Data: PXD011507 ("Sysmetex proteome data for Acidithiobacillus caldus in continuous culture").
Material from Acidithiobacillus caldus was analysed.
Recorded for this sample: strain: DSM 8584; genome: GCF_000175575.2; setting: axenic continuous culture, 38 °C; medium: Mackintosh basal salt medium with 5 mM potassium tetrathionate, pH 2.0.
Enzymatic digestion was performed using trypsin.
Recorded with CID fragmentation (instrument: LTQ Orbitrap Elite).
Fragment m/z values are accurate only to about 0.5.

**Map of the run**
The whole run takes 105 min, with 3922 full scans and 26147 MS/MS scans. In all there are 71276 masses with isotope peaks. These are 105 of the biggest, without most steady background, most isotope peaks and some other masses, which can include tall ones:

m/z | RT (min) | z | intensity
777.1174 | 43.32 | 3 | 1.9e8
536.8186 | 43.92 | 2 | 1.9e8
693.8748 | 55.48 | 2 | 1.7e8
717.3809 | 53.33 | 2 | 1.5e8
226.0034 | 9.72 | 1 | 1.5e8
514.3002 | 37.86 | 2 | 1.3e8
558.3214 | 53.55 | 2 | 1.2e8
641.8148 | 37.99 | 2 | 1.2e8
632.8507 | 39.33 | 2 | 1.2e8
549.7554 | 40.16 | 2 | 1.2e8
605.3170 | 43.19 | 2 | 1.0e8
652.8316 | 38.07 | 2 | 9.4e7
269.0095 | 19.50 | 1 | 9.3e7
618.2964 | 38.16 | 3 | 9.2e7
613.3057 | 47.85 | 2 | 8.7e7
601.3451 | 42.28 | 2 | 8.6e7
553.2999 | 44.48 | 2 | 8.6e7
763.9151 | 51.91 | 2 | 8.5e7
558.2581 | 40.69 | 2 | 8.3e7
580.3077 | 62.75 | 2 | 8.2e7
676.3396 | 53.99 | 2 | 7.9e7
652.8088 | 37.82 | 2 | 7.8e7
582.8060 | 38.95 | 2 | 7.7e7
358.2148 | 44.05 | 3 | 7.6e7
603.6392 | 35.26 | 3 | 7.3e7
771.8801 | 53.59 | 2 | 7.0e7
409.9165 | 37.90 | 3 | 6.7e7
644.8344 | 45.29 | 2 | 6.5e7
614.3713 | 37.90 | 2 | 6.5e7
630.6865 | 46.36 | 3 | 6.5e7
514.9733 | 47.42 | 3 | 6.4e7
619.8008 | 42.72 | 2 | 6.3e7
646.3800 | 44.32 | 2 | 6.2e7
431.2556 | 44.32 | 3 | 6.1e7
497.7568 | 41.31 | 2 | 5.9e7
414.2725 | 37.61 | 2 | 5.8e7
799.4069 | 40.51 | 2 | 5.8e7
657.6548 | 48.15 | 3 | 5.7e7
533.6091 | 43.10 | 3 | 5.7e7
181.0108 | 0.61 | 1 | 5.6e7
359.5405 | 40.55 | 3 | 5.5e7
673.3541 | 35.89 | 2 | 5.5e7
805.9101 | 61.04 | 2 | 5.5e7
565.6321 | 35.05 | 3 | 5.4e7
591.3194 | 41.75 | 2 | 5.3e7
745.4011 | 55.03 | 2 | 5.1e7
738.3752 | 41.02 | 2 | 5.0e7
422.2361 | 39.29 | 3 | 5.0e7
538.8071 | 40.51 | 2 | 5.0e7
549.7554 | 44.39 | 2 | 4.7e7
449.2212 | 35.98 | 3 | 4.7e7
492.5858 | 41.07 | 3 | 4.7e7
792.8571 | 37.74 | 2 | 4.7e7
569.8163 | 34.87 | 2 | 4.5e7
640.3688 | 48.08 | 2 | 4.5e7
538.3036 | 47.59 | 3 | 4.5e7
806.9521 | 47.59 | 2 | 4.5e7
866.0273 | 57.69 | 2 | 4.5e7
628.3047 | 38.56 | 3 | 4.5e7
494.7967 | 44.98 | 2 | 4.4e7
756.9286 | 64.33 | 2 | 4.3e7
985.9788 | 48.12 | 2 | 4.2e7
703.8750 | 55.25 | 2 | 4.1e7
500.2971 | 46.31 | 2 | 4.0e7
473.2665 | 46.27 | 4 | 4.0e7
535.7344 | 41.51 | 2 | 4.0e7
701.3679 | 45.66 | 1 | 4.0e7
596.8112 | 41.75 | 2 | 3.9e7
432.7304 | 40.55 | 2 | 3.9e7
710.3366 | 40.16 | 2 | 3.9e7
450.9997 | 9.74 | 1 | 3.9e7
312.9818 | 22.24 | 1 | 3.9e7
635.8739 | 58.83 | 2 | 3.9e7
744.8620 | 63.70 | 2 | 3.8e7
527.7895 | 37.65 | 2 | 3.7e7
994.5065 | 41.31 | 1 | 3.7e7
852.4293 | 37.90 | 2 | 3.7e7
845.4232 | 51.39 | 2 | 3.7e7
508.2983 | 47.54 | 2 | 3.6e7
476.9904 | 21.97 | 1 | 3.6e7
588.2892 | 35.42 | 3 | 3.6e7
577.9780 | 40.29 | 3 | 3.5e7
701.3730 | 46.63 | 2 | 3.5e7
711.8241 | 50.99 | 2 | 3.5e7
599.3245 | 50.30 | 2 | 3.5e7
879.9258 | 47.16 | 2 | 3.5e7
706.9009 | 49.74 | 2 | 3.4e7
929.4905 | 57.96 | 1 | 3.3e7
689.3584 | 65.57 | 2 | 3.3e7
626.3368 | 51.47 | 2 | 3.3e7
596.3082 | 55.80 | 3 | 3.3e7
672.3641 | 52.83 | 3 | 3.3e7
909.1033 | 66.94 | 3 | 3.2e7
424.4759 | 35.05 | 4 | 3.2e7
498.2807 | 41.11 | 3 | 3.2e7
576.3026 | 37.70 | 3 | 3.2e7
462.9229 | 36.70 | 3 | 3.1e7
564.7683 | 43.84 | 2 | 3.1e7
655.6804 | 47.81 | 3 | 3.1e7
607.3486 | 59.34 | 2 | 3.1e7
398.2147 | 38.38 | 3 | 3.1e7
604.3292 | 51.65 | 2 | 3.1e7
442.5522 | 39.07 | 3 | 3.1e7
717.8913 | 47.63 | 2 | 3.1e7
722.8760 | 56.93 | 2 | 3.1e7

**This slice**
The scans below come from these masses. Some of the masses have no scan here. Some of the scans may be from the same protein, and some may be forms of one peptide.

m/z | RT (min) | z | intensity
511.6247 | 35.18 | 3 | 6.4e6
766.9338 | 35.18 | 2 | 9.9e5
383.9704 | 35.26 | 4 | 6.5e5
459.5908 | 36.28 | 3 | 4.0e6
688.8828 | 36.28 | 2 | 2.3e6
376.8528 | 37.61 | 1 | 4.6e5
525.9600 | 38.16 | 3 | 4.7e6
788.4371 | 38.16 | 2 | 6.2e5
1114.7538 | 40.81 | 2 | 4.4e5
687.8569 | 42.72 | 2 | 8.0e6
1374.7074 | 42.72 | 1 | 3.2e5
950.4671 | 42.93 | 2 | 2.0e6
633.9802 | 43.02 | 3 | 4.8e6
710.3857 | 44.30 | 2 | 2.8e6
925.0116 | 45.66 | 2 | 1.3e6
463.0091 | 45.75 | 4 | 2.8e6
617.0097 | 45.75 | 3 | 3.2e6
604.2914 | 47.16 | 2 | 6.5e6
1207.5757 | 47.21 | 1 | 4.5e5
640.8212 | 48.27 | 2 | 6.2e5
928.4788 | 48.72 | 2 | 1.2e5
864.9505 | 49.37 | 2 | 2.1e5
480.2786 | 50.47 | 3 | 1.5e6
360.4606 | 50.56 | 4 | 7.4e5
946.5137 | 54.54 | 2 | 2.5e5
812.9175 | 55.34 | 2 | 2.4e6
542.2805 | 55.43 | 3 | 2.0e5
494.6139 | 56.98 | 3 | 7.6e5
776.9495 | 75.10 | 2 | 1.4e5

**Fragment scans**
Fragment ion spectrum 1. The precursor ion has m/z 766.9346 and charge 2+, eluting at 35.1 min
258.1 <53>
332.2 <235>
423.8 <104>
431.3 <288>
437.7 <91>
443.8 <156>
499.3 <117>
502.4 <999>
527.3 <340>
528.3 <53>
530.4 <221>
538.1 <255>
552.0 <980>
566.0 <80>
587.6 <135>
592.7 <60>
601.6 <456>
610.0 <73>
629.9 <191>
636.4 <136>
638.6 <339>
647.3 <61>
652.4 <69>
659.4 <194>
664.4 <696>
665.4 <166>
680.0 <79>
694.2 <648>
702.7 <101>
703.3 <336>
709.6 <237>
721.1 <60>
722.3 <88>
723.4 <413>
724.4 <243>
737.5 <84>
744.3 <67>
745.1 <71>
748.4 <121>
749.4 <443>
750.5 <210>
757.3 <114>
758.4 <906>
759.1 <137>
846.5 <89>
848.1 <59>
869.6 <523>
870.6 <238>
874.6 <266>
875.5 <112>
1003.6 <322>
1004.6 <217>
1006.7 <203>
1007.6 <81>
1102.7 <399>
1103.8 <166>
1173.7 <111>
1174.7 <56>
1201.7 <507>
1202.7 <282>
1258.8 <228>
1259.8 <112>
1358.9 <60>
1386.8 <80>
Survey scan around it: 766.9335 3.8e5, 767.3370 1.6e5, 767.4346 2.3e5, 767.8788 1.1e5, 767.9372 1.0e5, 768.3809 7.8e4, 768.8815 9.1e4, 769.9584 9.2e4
Assignment: RLGAEHPIEVVGQK [confident, 99%]
Protein: Ketol-acid reductoisomerase (NADP(+)) (ilvC, A0A1E7YUT8)
Fragment annotation:
332.2  y3
431.3  y4
530.4  y5
659.4  y6
869.6  y8
1006.7  y9
527.3  b5
664.4  b6
874.6  b8
1003.6  b9
502.4  b9 2+
1102.7  b10
552.0  b10 2+
1201.7  b11
601.6  b11 2+
1258.8  b12
629.9  b12 2+
1386.8  b13
694.2  b13 2+
258.1  y2-NH3
680.0  y13-H2O 2+
647.3  b6-NH3
744.3  b7-NH3
499.3  a5
636.4  a6
846.5  a8
1173.7  a11
758.4  precursor-H2O 2+
528.3  b5 isotope
665.4  b6 isotope
870.6  y8 isotope
875.5  b8 isotope
1004.6  b9 isotope
1007.6  y9 isotope
1103.8  b10 isotope
1202.7  b11 isotope
1259.8  b12 isotope

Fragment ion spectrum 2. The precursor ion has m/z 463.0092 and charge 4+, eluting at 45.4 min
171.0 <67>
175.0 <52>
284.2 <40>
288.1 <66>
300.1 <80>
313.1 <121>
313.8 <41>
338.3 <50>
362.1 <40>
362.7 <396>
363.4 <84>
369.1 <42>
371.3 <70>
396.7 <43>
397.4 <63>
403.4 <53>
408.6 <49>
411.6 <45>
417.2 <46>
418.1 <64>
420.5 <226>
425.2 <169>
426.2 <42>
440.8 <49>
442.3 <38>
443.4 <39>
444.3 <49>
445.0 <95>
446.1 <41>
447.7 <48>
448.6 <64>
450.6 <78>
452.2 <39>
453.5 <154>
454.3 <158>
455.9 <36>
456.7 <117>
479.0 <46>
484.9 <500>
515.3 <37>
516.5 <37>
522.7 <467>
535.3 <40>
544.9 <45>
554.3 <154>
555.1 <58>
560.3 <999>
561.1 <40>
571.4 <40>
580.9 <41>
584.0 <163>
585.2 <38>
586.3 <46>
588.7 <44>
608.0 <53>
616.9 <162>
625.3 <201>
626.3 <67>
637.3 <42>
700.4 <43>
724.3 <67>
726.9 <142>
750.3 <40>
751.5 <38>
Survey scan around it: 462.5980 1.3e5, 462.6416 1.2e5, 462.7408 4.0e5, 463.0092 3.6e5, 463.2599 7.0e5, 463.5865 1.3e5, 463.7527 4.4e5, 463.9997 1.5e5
Assignment: VAILGYGSQGHAHALNLK [confident, 98%]
Protein: Ketol-acid reductoisomerase (NADP(+)) (ilvC, A0A1E7YUT8)
Fragment annotation:
616.9  y12 2+
726.9  y14 2+
484.9  y14 3+
522.7  y15 3+
560.3  y16 3+
584.0  y17 3+
171.0  b2
284.2  b3
454.3  b5
445.0  b9 2+

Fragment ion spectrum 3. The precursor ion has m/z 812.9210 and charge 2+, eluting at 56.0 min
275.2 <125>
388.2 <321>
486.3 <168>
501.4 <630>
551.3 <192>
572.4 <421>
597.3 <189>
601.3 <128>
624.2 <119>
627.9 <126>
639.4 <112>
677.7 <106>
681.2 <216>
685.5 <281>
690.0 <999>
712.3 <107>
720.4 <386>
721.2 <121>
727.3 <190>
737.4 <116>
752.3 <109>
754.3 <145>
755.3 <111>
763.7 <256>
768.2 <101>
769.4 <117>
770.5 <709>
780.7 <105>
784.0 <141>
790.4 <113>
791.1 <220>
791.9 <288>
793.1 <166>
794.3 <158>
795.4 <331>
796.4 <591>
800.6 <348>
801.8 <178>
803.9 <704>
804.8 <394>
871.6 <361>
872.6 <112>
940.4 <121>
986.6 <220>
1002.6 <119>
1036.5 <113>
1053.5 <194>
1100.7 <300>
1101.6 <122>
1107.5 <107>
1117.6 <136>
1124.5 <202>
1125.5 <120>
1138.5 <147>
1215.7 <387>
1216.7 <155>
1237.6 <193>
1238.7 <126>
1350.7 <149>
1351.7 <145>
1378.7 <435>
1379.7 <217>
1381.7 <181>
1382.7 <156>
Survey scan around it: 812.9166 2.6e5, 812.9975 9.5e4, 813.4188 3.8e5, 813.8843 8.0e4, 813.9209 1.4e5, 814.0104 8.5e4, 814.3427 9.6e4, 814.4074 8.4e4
Assignment: VFYDNDADLALIQK [confident, 99%]
Protein: Ketol-acid reductoisomerase (NADP(+)) (ilvC, A0A1E7YUT8)
Fragment annotation:
275.2  y2
388.2  y3
501.4  y4
572.4  y5
685.5  y6
800.6  y7
871.6  y8
986.6  y9
1100.7  y10
1215.7  y11
1378.7  y12
690.0  y12 2+
763.7  y13 2+
639.4  b5
754.3  b6
940.4  b8
1053.5  b9
1124.5  b10
1237.6  b11
1350.7  b12
737.4  b6-NH3
1036.5  b9-NH3
1107.5  b10-NH3
803.9  precursor-H2O 2+
872.6  y8 isotope
1101.6  y10 isotope
1125.5  b10 isotope
1216.7  y11 isotope
1238.7  b11 isotope
1351.7  b12 isotope
1379.7  y12 isotope

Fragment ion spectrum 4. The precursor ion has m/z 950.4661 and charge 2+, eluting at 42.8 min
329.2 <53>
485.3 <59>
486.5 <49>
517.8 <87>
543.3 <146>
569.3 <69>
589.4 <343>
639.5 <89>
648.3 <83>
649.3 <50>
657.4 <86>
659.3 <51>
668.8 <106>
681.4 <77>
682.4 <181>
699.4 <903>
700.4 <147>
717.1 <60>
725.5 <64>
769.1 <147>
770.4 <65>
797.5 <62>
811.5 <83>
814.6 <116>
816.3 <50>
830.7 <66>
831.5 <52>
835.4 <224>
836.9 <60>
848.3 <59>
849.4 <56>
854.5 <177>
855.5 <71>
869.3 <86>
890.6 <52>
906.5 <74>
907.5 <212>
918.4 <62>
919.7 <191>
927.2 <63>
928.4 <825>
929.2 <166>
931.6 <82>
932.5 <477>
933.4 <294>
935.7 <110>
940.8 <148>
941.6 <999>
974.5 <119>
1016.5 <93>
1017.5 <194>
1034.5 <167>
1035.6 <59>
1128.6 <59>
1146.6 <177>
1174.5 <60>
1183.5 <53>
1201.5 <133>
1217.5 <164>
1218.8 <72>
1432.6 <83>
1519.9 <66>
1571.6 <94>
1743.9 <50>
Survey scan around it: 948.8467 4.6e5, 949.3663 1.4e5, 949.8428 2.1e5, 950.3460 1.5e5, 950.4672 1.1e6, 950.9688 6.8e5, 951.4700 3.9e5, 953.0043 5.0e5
Assignment: YSISNTAEYGDLTRGPR [confident, 99%]
Protein: Ketol-acid reductoisomerase (NADP(+)) (ilvC, A0A1E7YUT8)
Fragment annotation:
329.2  y3
485.3  y4
699.4  y6
814.6  y7
1034.5  y9
517.8  y9 2+
725.5  y13 2+
769.1  y14 2+
869.3  y16 2+
1201.5  b11
1571.6  b14
569.3  y5-NH3
681.4  y6-H2O
682.4  y6-NH3
797.5  y7-NH3
1016.5  y9-H2O
1017.5  y9-NH3
1146.6  y10-NH3
1217.5  y11-NH3
659.3  y12-H2O 2+
1432.6  y13-NH3
1519.9  y14-NH3
648.3  b6-H2O
848.3  b8-H2O
1183.5  b11-H2O
854.5  y8-NH3 or b16-H2O 2+
941.6  precursor-H2O 2+
700.4  y6 isotope
1035.6  y9 isotope

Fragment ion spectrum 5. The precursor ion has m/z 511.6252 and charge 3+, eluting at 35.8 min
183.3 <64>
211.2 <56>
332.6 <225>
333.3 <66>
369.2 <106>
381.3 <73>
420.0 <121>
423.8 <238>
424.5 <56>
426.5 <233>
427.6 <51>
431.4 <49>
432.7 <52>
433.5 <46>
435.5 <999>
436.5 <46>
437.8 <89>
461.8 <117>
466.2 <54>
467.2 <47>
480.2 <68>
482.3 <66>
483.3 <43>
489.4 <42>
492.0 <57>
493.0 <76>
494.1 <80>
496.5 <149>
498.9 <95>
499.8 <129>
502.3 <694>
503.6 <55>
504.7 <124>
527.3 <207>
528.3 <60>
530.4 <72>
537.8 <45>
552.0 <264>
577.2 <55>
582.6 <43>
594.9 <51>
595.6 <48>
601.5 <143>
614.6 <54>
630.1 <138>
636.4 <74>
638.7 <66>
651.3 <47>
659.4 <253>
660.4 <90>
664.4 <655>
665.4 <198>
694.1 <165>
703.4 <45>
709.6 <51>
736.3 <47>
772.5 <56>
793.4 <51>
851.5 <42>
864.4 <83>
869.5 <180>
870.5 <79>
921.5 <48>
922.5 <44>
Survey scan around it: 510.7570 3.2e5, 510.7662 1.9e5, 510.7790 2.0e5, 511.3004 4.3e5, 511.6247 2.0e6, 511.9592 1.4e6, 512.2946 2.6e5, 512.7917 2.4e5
Same neutral mass as scan 1, in a different charge state. The peaks in common include that scan's b10 2+, b11 2+, b12 2+, b13 2+, y4, y5, y6 and y8.
Assignment: RLGAEHPIEVVGQK [confident, 99%]
Protein: Ketol-acid reductoisomerase (NADP(+)) (ilvC, A0A1E7YUT8)
Fragment annotation:
431.4  y4
530.4  y5
659.4  y6
772.5  y7
869.5  y8
435.5  y8 2+
527.3  b5
664.4  b6
332.6  b6 2+
437.8  b8 2+
502.3  b9 2+
552.0  b10 2+
601.5  b11 2+
630.1  b12 2+
694.1  b13 2+
851.5  y8-H2O
426.5  y8-H2O 2+
528.3  b5 isotope
660.4  y6 isotope
665.4  b6 isotope
870.5  y8 isotope

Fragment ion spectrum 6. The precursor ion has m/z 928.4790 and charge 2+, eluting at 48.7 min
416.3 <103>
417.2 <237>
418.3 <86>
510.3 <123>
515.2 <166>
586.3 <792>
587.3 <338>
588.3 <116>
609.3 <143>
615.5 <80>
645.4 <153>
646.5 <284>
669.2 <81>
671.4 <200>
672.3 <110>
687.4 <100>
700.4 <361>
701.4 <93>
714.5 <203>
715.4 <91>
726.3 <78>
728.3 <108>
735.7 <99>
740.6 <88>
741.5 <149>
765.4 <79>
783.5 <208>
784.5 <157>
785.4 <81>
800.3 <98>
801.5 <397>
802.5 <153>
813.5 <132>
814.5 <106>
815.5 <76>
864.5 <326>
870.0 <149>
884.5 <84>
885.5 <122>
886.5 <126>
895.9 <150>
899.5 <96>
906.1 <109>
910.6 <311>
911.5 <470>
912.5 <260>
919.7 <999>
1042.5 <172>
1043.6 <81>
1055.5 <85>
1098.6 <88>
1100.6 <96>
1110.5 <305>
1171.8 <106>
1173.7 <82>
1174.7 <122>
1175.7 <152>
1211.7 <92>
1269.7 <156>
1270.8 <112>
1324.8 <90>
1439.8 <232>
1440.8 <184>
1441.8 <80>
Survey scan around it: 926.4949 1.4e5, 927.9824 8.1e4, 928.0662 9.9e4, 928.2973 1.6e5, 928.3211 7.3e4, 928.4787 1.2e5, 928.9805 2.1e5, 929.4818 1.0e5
Assignment: WAQELLAQDIRDNQR [confident, 99%]
Protein: Methylthioribose-1-phosphate isomerase (mtnA, A0A1E7YL83)
Fragment annotation:
417.2  y3
801.5  y6
515.2  b4
741.5  b6
1055.5  b9
1324.8  b11
1439.8  b12
783.5  y6-H2O
899.5  y7-NH3
1098.6  y9-NH3
671.4  y11 2+ or y5-NH3
919.7  precursor-H2O 2+
418.3  y3 isotope
802.5  y6 isotope
1440.8  b12 isotope

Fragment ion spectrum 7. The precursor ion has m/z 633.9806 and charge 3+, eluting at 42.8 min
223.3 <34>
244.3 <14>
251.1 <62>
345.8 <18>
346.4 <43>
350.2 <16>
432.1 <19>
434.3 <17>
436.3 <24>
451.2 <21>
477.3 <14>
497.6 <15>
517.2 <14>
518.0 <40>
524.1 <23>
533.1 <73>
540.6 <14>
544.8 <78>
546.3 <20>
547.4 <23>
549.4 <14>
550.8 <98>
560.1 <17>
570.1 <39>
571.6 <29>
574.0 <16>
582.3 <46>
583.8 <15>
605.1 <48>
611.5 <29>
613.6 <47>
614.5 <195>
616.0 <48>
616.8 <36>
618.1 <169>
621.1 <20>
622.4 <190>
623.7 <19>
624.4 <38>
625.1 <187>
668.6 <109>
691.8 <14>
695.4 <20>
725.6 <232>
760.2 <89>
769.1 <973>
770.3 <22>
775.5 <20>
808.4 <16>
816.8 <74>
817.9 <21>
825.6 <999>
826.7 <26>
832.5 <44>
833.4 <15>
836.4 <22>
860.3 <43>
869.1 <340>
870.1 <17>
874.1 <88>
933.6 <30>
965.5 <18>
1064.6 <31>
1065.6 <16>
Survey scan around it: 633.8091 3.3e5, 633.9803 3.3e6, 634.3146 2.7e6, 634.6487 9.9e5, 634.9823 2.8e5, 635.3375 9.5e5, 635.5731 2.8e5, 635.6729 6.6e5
Same neutral mass as scan 4, in a different charge state and at about the same time. Recurring here: scan 4's y9 2+, y13 2+, y14 2+ and y16 2+.
Assignment: YSISNTAEYGDLTRGPR [confident, 99%]
Protein: Ketol-acid reductoisomerase (NADP(+)) (ilvC, A0A1E7YUT8)
Fragment annotation:
436.3  y8 2+
518.0  y9 2+
582.3  y10 2+
618.1  y11 2+
668.6  y12 2+
725.6  y13 2+
769.1  y14 2+
825.6  y15 2+
550.8  y15 3+
869.1  y16 2+
251.1  b2
451.2  b4
760.2  y14-H2O 2+ or y14-NH3 2+

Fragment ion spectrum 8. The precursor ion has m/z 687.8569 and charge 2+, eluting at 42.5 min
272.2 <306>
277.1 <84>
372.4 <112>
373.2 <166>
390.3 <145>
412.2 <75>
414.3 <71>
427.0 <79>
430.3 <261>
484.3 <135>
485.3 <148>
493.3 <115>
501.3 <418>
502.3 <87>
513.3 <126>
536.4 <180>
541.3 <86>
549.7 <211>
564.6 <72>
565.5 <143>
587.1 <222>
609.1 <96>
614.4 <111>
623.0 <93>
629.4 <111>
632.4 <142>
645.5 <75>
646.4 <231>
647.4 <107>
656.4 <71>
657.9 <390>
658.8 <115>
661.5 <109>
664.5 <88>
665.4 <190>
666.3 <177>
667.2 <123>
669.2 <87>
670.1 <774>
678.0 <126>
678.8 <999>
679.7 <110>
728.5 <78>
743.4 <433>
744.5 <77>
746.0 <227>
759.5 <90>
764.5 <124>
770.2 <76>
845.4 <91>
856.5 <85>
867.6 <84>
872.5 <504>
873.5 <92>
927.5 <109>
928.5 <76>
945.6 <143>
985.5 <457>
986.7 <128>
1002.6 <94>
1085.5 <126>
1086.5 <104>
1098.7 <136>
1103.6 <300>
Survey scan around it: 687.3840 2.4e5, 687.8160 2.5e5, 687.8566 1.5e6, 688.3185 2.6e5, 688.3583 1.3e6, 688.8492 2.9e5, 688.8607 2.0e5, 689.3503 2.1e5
Assignment: EFILENQAGTPR [confident, 99%]
Protein: Ketol-acid reductoisomerase (NADP(+)) (ilvC, A0A1E7YUT8)
Fragment annotation:
272.2  y2
373.2  y3
430.3  y4
501.3  y5
629.4  y6
743.4  y7
872.5  y8
985.5  y9
493.3  y9 2+
1098.7  y10
277.1  b2
390.3  b3
632.4  b5
945.6  b8
1002.6  b9
1103.6  b10
412.2  y4-H2O
485.3  b4-H2O
614.4  b5-H2O
728.5  b6-H2O
856.5  b7-H2O
927.5  b8-H2O
1085.5  b10-H2O
372.4  y7 2+ or b3-H2O
678.8  precursor-H2O 2+
502.3  y5 isotope
744.5  y7 isotope
873.5  y8 isotope
986.7  y9 isotope

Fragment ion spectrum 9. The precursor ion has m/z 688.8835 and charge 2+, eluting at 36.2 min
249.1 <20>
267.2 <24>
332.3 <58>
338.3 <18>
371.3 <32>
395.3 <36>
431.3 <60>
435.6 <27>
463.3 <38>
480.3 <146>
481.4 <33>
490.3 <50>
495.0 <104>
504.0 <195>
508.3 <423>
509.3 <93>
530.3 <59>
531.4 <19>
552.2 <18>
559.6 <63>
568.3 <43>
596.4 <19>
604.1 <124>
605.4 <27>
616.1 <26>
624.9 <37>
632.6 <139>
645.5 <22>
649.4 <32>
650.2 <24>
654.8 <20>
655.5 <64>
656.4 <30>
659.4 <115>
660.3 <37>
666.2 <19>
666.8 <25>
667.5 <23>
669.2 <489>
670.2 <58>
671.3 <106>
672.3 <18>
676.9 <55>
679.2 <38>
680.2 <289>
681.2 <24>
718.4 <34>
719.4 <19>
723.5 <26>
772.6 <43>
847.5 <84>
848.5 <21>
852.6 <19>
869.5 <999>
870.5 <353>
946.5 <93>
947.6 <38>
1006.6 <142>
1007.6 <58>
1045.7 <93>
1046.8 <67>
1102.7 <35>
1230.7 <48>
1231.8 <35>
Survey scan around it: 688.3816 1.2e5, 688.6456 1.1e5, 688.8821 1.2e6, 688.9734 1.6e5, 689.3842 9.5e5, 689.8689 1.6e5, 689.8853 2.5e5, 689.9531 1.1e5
Relative to scan 5, the neutral mass is about 156.10 Da lighter. Recurring here: scan 5's y4, y5, y6, y7 and y8. Moved by the same mass: scan 5's b5 to 371.3 (b4 here), b6 to 508.3 (b5 here).
Assignment: LGAEHPIEVVGQK [confident, 99%]
Protein: Ketol-acid reductoisomerase (NADP(+)) (ilvC, A0A1E7YUT8)
Fragment annotation:
332.3  y3
431.3  y4
530.3  y5
659.4  y6
772.6  y7
869.5  y8
1006.6  y9
504.0  y9 2+
568.3  y10 2+
604.1  y11 2+
632.6  y12 2+
371.3  b4
508.3  b5
605.4  b6
718.4  b7
847.5  b8
946.5  b9
1045.7  b10
1102.7  b11
1230.7  b12
495.0  y9-H2O 2+
490.3  b5-H2O
480.3  a5
680.2  precursor-H2O 2+
509.3  b5 isotope
531.4  y5 isotope
660.3  y6 isotope
719.4  b7 isotope
848.5  b8 isotope
870.5  y8 isotope
947.6  b9 isotope
1007.6  y9 isotope
1046.8  b10 isotope
1231.8  b12 isotope

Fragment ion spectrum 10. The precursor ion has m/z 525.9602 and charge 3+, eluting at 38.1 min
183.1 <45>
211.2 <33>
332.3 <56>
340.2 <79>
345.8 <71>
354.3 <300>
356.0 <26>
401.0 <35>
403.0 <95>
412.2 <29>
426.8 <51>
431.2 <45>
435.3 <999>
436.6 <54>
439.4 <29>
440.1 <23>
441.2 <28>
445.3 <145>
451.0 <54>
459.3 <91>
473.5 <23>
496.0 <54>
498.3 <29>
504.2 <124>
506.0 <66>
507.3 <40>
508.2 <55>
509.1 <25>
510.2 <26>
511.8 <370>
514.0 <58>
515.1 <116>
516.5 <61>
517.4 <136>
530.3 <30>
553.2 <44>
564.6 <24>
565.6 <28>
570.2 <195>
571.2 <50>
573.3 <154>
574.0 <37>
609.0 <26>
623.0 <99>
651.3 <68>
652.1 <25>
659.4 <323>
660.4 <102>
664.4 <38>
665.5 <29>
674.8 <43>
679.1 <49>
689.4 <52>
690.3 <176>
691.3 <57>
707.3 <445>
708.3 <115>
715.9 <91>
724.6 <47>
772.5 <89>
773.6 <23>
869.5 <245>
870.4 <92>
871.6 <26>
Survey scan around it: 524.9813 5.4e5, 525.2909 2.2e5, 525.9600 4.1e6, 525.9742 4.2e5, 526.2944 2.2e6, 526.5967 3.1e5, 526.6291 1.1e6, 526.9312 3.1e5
Relative to scan 1, this peptide measures about 43.00 Da heavier. Shared peaks include scan 1's y3, y4, y5, y6 and y8. Shifted by that mass, divided by the ion's charge: scan 1's b5 to 570.2, b6 to 707.3, b10 2+ to 573.3, b11 2+ to 623.0, b12 2+ to 651.3.
Assignment: (+43.01)-RLGAEHPIEVVGQK [leaning, 80%]; else anything else [doubtful, 20%]
Protein: Ketol-acid reductoisomerase (NADP(+)) (ilvC, A0A1E7YUT8), if the peptide is right
Fragment annotation:
332.3  y3
431.2  y4
530.3  y5
659.4  y6
772.5  y7
869.5  y8
435.3  y8 2+
504.2  y9 2+
441.2  b4
570.2  b5
707.3  b6
354.3  b6 2+
459.3  b8 2+
573.3  b10 2+
623.0  b11 2+
651.3  b12 2+
715.9  b13 2+
553.2  b5-NH3
690.3  b6-NH3
403.0  b7 2+ or y11 3+
571.2  b5 isotope
660.4  y6 isotope
691.3  b6-NH3 isotope
708.3  b6 isotope
773.6  y7 isotope
870.4  y8 isotope

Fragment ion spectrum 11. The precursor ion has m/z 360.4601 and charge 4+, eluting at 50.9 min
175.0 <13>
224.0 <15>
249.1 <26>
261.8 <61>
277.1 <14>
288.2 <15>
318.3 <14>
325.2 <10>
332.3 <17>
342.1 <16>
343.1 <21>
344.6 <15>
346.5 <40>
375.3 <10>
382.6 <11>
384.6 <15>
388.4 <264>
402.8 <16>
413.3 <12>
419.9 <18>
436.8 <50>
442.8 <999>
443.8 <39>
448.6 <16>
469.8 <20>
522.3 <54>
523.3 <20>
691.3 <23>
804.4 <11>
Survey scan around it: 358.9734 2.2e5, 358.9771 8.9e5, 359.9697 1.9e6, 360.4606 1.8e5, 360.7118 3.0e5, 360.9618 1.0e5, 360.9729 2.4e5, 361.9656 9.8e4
Assignment: LYREEILPHIR [confident, 99%]
Protein: Ketol-acid reductoisomerase (NADP(+)) (ilvC, A0A1E7YUT8)
Fragment annotation:
522.3  y4
261.8  y4 2+
388.4  y9 3+
442.8  y10 3+
691.3  b5
346.5  b5 2+
804.4  b6
249.1  a2
523.3  y4 isotope

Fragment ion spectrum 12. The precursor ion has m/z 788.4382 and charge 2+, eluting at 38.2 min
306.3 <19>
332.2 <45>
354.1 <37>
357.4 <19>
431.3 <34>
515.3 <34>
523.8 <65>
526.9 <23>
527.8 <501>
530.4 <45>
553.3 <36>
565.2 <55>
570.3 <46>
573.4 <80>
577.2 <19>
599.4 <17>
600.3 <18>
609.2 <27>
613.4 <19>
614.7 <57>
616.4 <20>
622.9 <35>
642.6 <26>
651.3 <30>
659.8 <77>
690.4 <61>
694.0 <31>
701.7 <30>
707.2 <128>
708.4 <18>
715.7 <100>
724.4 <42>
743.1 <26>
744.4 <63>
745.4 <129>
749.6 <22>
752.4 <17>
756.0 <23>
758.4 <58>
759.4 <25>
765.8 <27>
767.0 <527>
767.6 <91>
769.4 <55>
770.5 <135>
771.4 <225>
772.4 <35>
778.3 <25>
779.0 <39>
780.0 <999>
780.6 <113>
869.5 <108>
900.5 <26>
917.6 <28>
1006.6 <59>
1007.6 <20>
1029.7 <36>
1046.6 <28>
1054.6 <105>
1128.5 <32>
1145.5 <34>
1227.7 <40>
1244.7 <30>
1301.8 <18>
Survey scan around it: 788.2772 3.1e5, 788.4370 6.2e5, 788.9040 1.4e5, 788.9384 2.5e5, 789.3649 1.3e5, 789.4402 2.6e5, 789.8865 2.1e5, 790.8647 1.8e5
Assignment: (+43.01)-RLGAEHPIEVVGQK [doubtful, 35%]; else anything else [leaning, 65%]
Protein: Ketol-acid reductoisomerase (NADP(+)) (ilvC, A0A1E7YUT8), if the peptide is right
Fragment annotation:
332.2  y3
431.3  y4
530.4  y5
869.5  y8
1006.6  y9
570.3  b5
917.6  b8
1046.6  b9
1145.5  b10
573.4  b10 2+
1244.7  b11
715.7  b13 2+
553.3  b5-NH3
690.4  b6-NH3
900.5  b8-NH3
1128.5  b10-NH3
1227.7  b11-NH3
1007.6  y9 isotope

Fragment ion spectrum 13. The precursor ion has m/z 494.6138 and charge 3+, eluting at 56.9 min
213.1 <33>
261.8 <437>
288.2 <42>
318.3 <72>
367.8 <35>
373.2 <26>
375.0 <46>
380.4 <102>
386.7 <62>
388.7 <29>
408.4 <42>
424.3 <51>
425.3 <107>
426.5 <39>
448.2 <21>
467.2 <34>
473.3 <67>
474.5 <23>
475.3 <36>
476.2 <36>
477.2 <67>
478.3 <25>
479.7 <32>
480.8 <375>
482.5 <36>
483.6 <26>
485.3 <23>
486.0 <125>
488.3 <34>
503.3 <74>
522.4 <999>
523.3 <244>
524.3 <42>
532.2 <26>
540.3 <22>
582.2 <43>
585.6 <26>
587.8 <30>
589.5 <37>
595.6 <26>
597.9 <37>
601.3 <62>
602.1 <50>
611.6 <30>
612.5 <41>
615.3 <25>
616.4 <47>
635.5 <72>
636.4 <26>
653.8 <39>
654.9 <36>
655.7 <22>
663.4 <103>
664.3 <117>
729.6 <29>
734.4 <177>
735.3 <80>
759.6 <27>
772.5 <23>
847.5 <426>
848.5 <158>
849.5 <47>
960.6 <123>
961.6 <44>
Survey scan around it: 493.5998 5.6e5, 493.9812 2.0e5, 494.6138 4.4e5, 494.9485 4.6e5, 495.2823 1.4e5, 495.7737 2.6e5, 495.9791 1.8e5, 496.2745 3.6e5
Relative to scan 11, the neutral mass is about 43.01 Da heavier. The peaks in common include scan 11's y4 and y4 2+. Shifted by that mass, divided by the ion's charge: that scan's b5 to 734.4, b5 2+ to 367.8, b6 to 847.5.
Assignment: (+43.01)-LYREEILPHIR [fairly confident, 85%]; else anything else [doubtful, 15%]
Protein: Ketol-acid reductoisomerase (NADP(+)) (ilvC, A0A1E7YUT8)
Fragment annotation:
288.2  y2
425.3  y3
522.4  y4
261.8  y4 2+
635.5  y5
318.3  y5 2+
663.4  y10 2+
734.4  b5
367.8  b5 2+
847.5  b6
424.3  b6 2+
960.6  b7
480.8  b7 2+
597.9  b9 2+
523.3  y4 isotope
636.4  y5 isotope
735.3  b5 isotope
848.5  b6 isotope
961.6  b7 isotope

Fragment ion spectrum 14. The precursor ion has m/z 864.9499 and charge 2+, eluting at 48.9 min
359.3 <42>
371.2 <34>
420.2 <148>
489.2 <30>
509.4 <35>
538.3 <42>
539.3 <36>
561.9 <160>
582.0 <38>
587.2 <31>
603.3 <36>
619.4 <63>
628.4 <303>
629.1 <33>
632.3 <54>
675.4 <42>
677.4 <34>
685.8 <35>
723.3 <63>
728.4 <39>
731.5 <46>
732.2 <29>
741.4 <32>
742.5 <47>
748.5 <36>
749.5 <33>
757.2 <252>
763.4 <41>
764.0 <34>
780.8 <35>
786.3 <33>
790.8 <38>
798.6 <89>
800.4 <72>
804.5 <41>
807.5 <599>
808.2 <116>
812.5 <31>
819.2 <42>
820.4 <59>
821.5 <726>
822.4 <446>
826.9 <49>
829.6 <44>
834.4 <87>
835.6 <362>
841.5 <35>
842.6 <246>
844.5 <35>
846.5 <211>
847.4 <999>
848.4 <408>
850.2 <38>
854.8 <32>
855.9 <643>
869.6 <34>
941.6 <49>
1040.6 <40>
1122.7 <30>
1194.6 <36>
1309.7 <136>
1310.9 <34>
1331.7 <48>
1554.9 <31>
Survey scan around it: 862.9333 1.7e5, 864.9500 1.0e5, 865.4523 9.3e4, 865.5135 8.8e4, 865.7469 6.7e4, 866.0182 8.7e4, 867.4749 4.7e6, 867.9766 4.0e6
Assignment: DSGVDVVVGLRPDSASR [fairly confident, 90%]
Protein: Ketol-acid reductoisomerase (NADP(+)) (ilvC, A0A1E7YUT8)
Fragment annotation:
420.2  y4
632.3  y6
628.4  y12 2+
764.0  y15 2+
807.5  y16 2+
359.3  b4
1194.6  b12
1309.7  b13
1554.9  b16
1040.6  y10-NH3
798.6  y16-H2O 2+
855.9  precursor-H2O 2+
1310.9  b13 isotope

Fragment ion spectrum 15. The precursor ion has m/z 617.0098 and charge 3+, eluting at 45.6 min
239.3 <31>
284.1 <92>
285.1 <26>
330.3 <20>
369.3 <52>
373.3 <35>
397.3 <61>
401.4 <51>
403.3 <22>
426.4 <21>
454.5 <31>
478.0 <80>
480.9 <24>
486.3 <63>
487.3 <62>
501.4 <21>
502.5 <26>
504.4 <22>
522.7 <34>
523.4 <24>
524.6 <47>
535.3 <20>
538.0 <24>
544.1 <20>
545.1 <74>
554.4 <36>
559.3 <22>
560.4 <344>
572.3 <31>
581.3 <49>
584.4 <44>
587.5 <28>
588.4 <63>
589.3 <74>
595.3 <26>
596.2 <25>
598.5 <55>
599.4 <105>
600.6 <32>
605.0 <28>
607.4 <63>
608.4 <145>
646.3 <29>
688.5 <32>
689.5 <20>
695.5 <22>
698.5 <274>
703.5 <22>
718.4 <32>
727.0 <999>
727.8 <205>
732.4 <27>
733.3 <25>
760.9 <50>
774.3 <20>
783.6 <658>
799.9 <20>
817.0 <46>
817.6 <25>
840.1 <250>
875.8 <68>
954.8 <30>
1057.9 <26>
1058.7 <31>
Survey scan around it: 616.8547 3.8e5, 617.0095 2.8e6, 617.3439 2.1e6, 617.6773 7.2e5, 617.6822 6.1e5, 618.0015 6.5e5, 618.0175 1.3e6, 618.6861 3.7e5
The same neutral mass as scan 2, at another charge and at about the same time. The peaks in common include that scan's b3, y14 2+ and y16 3+.
Assignment: VAILGYGSQGHAHALNLK [confident, 99%]
Protein: Ketol-acid reductoisomerase (NADP(+)) (ilvC, A0A1E7YUT8)
Fragment annotation:
695.5  y6
480.9  y9 2+
588.4  y11 2+
698.5  y13 2+
727.0  y14 2+
783.6  y15 2+
840.1  y16 2+
560.4  y16 3+
284.1  b3
397.3  b4
599.4  b6-H2O
600.6  b6-H2O isotope

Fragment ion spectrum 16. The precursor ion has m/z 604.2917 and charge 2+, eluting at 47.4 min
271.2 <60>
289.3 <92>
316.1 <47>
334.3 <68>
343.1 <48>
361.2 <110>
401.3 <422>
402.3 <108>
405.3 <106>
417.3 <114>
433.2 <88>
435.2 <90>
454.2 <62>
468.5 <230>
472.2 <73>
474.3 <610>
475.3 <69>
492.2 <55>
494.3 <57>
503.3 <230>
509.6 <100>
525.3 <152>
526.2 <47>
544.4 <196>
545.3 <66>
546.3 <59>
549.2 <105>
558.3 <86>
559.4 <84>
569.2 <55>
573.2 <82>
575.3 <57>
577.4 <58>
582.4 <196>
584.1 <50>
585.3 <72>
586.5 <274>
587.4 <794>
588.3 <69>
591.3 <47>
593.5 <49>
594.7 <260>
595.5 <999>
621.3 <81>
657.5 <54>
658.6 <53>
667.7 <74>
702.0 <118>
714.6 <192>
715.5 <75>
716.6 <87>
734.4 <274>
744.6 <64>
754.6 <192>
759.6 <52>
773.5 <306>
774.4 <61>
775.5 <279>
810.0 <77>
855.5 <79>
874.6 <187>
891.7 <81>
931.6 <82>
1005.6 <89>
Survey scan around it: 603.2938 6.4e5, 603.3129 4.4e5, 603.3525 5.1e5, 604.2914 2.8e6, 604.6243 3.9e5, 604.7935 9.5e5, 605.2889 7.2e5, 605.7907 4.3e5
Assignment: AMMTWIGQNR [confident, 99%]
Protein: Ketol-acid reductoisomerase (NADP(+)) (ilvC, A0A1E7YUT8)
Fragment annotation:
289.3  y2
417.3  y3
474.3  y4
587.4  y5
773.5  y6
874.6  y7
1005.6  y8
503.3  y8 2+
435.2  b4
621.3  b5
734.4  b6
271.2  y2-H2O
316.1  b3-H2O
595.5  precursor-H2O 2+
475.3  y4 isotope
588.3  y5 isotope
774.4  y6 isotope

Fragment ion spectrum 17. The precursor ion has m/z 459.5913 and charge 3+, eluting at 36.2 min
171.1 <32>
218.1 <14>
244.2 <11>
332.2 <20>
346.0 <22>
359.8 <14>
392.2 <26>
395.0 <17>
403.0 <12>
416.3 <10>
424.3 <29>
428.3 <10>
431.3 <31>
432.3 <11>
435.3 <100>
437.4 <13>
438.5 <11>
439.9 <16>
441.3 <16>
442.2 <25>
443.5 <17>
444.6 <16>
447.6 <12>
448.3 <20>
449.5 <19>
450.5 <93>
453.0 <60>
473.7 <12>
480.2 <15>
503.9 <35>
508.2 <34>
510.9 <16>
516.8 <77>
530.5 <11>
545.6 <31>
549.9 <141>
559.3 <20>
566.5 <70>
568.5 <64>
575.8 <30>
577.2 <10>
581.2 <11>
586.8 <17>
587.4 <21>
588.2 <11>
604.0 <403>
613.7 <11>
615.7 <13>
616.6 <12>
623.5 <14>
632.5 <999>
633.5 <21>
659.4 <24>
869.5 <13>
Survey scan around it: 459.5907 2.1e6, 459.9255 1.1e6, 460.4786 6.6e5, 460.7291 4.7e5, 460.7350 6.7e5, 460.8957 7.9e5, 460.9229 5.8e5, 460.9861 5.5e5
The same neutral mass as scan 9, at another charge and at about the same time. The peaks in common include scan 9's b5, y4, y6, y9 2+, y10 2+, y11 2+ and y12 2+.
Assignment: LGAEHPIEVVGQK [confident, 99%]
Protein: Ketol-acid reductoisomerase (NADP(+)) (ilvC, A0A1E7YUT8)
Fragment annotation:
431.3  y4
659.4  y6
435.3  y8 2+
503.9  y9 2+
568.5  y10 2+
604.0  y11 2+
632.5  y12 2+
171.1  b2
508.2  b5
424.3  b8 2+
587.4  b6-H2O
432.3  y4 isotope

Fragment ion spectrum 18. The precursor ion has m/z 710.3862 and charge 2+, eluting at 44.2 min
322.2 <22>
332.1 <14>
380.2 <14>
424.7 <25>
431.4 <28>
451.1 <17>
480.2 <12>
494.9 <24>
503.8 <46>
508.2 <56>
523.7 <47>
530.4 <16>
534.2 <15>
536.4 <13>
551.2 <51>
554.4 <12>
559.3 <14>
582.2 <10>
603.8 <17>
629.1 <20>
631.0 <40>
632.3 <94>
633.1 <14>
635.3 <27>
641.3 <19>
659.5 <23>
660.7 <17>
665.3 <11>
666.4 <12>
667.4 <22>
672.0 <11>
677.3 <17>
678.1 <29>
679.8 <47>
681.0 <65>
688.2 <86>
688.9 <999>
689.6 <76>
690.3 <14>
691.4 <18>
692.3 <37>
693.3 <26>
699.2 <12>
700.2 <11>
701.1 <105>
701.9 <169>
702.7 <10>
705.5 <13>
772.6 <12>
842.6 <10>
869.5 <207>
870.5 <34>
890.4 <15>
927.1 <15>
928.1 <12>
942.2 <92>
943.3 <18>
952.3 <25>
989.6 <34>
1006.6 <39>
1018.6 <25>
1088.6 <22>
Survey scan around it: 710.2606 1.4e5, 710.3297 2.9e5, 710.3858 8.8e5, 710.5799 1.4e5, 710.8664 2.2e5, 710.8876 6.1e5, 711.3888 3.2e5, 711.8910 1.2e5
Compared with scan 9, the neutral mass is about 43.01 Da heavier. The peaks in common include that scan's y4, y6, y8, y9, y9 2+ and y12 2+. Moved by the same mass: scan 9's b5 to 551.2, b10 to 1088.6.
Assignment: (+43.01)-LGAEHPIEVVGQK [fairly confident, 85%]; else anything else [doubtful, 15%]
Protein: Ketol-acid reductoisomerase (NADP(+)) (ilvC, A0A1E7YUT8)
Fragment annotation:
431.4  y4
659.5  y6
869.5  y8
1006.6  y9
503.8  y9 2+
632.3  y12 2+
551.2  b5
1088.6  b10
701.1  precursor-H2O 2+
870.5  y8 isotope

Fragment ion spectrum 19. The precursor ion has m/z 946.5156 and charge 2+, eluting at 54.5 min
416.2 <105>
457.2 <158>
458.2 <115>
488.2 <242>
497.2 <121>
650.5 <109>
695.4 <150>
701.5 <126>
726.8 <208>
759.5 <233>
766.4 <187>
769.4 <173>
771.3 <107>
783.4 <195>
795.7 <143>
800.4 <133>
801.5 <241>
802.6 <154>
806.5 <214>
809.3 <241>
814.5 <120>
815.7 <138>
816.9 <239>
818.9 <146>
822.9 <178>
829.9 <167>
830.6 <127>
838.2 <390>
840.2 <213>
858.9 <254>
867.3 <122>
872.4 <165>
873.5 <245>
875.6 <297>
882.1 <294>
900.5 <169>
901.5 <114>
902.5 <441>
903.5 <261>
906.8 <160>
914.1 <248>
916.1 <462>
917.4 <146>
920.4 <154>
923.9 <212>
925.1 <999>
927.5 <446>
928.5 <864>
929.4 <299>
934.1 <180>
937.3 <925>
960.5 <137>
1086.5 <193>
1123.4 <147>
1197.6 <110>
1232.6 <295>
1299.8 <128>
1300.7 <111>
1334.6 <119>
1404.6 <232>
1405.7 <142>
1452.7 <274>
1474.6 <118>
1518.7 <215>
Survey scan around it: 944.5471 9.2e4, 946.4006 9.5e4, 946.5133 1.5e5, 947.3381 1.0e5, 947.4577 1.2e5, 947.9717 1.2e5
Compared with scan 15, the neutral mass is about 43.01 Da heavier. Recurring here: scan 15's y6, y14 2+, y15 2+ and y16 2+.
Assignment: (+43.01)-VAILGYGSQGHAHALNLK [fairly confident, 85%]; else anything else [doubtful, 15%]
Protein: Ketol-acid reductoisomerase (NADP(+)) (ilvC, A0A1E7YUT8)
Fragment annotation:
695.4  y6
766.4  y7
960.5  y9
1232.6  y12
1452.7  y14
726.8  y14 2+
783.4  y15 2+
840.2  y16 2+
875.6  y17 2+
497.2  b5
1197.6  b12
1334.6  b13
1518.7  b15
937.3  precursor-H2O 2+

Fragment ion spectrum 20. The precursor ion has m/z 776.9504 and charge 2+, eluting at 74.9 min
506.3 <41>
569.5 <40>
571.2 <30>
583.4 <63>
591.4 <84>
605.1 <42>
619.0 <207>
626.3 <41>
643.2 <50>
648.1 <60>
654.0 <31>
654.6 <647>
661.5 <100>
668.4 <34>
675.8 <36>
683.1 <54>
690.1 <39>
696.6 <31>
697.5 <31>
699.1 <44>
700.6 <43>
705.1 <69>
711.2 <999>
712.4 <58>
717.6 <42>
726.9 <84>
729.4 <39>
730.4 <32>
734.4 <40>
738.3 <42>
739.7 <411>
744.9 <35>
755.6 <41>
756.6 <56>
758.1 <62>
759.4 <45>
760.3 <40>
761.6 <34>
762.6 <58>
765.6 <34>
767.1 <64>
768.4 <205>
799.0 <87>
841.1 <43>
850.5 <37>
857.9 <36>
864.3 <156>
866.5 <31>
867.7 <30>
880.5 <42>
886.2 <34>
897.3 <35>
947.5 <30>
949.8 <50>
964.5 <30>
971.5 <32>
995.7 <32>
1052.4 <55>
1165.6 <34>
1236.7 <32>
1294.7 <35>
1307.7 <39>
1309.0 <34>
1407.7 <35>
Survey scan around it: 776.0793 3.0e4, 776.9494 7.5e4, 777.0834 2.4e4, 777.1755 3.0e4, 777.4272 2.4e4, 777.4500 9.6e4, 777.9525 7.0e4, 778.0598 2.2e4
Assignment: GVVRPPFLEGLAALGG [confident, 99%]
Protein: Methylthioribose-1-phosphate isomerase (mtnA, A0A1E7YL83)
Fragment annotation:
947.5  y10
866.5  b8
995.7  b9
1165.6  b11
1236.7  b12
619.0  b12 2+
1307.7  b13
654.6  b13 2+
711.2  b14 2+
739.7  b15 2+ or y15-H2O 2+

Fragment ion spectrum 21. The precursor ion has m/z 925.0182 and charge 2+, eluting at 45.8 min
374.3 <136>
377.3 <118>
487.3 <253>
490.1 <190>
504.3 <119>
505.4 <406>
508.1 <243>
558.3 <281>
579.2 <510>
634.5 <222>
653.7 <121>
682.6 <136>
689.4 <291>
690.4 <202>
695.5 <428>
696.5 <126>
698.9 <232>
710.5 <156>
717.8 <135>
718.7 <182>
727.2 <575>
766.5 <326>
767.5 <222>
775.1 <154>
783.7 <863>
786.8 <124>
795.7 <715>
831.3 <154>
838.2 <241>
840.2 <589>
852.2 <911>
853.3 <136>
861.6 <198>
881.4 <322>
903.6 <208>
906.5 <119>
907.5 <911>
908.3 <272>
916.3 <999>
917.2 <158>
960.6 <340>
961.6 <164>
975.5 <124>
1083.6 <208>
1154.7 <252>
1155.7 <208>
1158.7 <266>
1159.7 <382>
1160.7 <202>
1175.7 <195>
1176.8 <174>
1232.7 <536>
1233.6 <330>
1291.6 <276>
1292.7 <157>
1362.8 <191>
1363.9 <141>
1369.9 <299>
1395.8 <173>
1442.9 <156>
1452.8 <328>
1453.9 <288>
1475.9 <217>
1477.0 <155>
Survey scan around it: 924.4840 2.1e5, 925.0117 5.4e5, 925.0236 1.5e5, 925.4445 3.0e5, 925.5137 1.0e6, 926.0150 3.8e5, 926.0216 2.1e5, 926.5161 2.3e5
The same neutral mass as scan 15, at another charge and at about the same time. Recurring here: that scan's y6, y14 2+, y15 2+ and y16 2+.
Assignment: VAILGYGSQGHAHALNLK [fairly confident, 90%]
Protein: Ketol-acid reductoisomerase (NADP(+)) (ilvC, A0A1E7YUT8)
Fragment annotation:
374.3  y3
487.3  y4
558.3  y5
695.5  y6
766.5  y7
903.6  y8
960.6  y9
1175.7  y11
1232.7  y12
1395.8  y13
1452.8  y14
727.2  y14 2+
783.7  y15 2+
840.2  y16 2+
1083.6  b11
1154.7  b12
1291.6  b13
1362.8  b14
1475.9  b15
795.7  b16 2+
852.2  b17 2+
916.3  precursor-H2O 2+
696.5  y6 isotope
961.6  y9 isotope
1155.7  b12 isotope
1176.8  y11 isotope
1233.6  y12 isotope
1292.7  b13 isotope
1363.9  b14 isotope
1453.9  y14 isotope
1477.0  b15 isotope

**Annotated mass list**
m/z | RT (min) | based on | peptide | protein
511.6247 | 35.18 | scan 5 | RLGAEHPIEVVGQK | ilvC
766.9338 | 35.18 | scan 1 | RLGAEHPIEVVGQK | ilvC
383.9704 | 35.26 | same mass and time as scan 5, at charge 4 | RLGAEHPIEVVGQK | ilvC
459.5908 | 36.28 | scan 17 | LGAEHPIEVVGQK | ilvC
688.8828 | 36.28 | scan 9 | LGAEHPIEVVGQK | ilvC
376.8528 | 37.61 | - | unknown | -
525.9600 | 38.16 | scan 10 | (+43.01)-RLGAEHPIEVVGQK (uncertain) | ilvC, if the peptide is right
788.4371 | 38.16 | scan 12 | (+43.01)-RLGAEHPIEVVGQK (only a guess) | ilvC, if the peptide is right
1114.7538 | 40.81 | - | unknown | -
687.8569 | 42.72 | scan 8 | EFILENQAGTPR | ilvC
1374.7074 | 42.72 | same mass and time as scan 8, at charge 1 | EFILENQAGTPR | ilvC
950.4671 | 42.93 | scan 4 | YSISNTAEYGDLTRGPR | ilvC
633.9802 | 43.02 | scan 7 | YSISNTAEYGDLTRGPR | ilvC
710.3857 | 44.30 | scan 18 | (+43.01)-LGAEHPIEVVGQK | ilvC
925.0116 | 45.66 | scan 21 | VAILGYGSQGHAHALNLK | ilvC
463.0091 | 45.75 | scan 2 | VAILGYGSQGHAHALNLK | ilvC
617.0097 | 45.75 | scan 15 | VAILGYGSQGHAHALNLK | ilvC
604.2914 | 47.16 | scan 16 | AMMTWIGQNR | ilvC
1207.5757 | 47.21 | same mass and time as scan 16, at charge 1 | AMMTWIGQNR | ilvC
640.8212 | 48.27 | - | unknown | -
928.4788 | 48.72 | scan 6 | WAQELLAQDIRDNQR | mtnA
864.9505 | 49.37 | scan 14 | DSGVDVVVGLRPDSASR | ilvC
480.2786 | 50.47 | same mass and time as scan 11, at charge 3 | LYREEILPHIR | ilvC
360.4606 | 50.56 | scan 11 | LYREEILPHIR | ilvC
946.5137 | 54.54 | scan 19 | (+43.01)-VAILGYGSQGHAHALNLK | ilvC
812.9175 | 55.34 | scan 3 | VFYDNDADLALIQK | ilvC
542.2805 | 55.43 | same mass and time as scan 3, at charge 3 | VFYDNDADLALIQK | ilvC
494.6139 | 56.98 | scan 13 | (+43.01)-LYREEILPHIR | ilvC
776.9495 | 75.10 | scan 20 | GVVRPPFLEGLAALGG | mtnA

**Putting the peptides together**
- Scans 1, 2, 3, 4, 5, 7, 8, 9, 11, 13, 14, 15, 16, 17, 18, 19 and 21: 9 peptides of Ketol-acid reductoisomerase (NADP(+)) (ilvC, A0A1E7YUT8). These scans cover residues 3-16, 19-53, 88-98, 248-264, 289-300, 306-319 and 322-331 of its 338 residues. Scans 10 and 12 may belong here too.
- Scans 6 and 20: 2 peptides of Methylthioribose-1-phosphate isomerase (mtnA, A0A1E7YL83). These scans cover residues 124-138 and 330-345 of its 345 residues.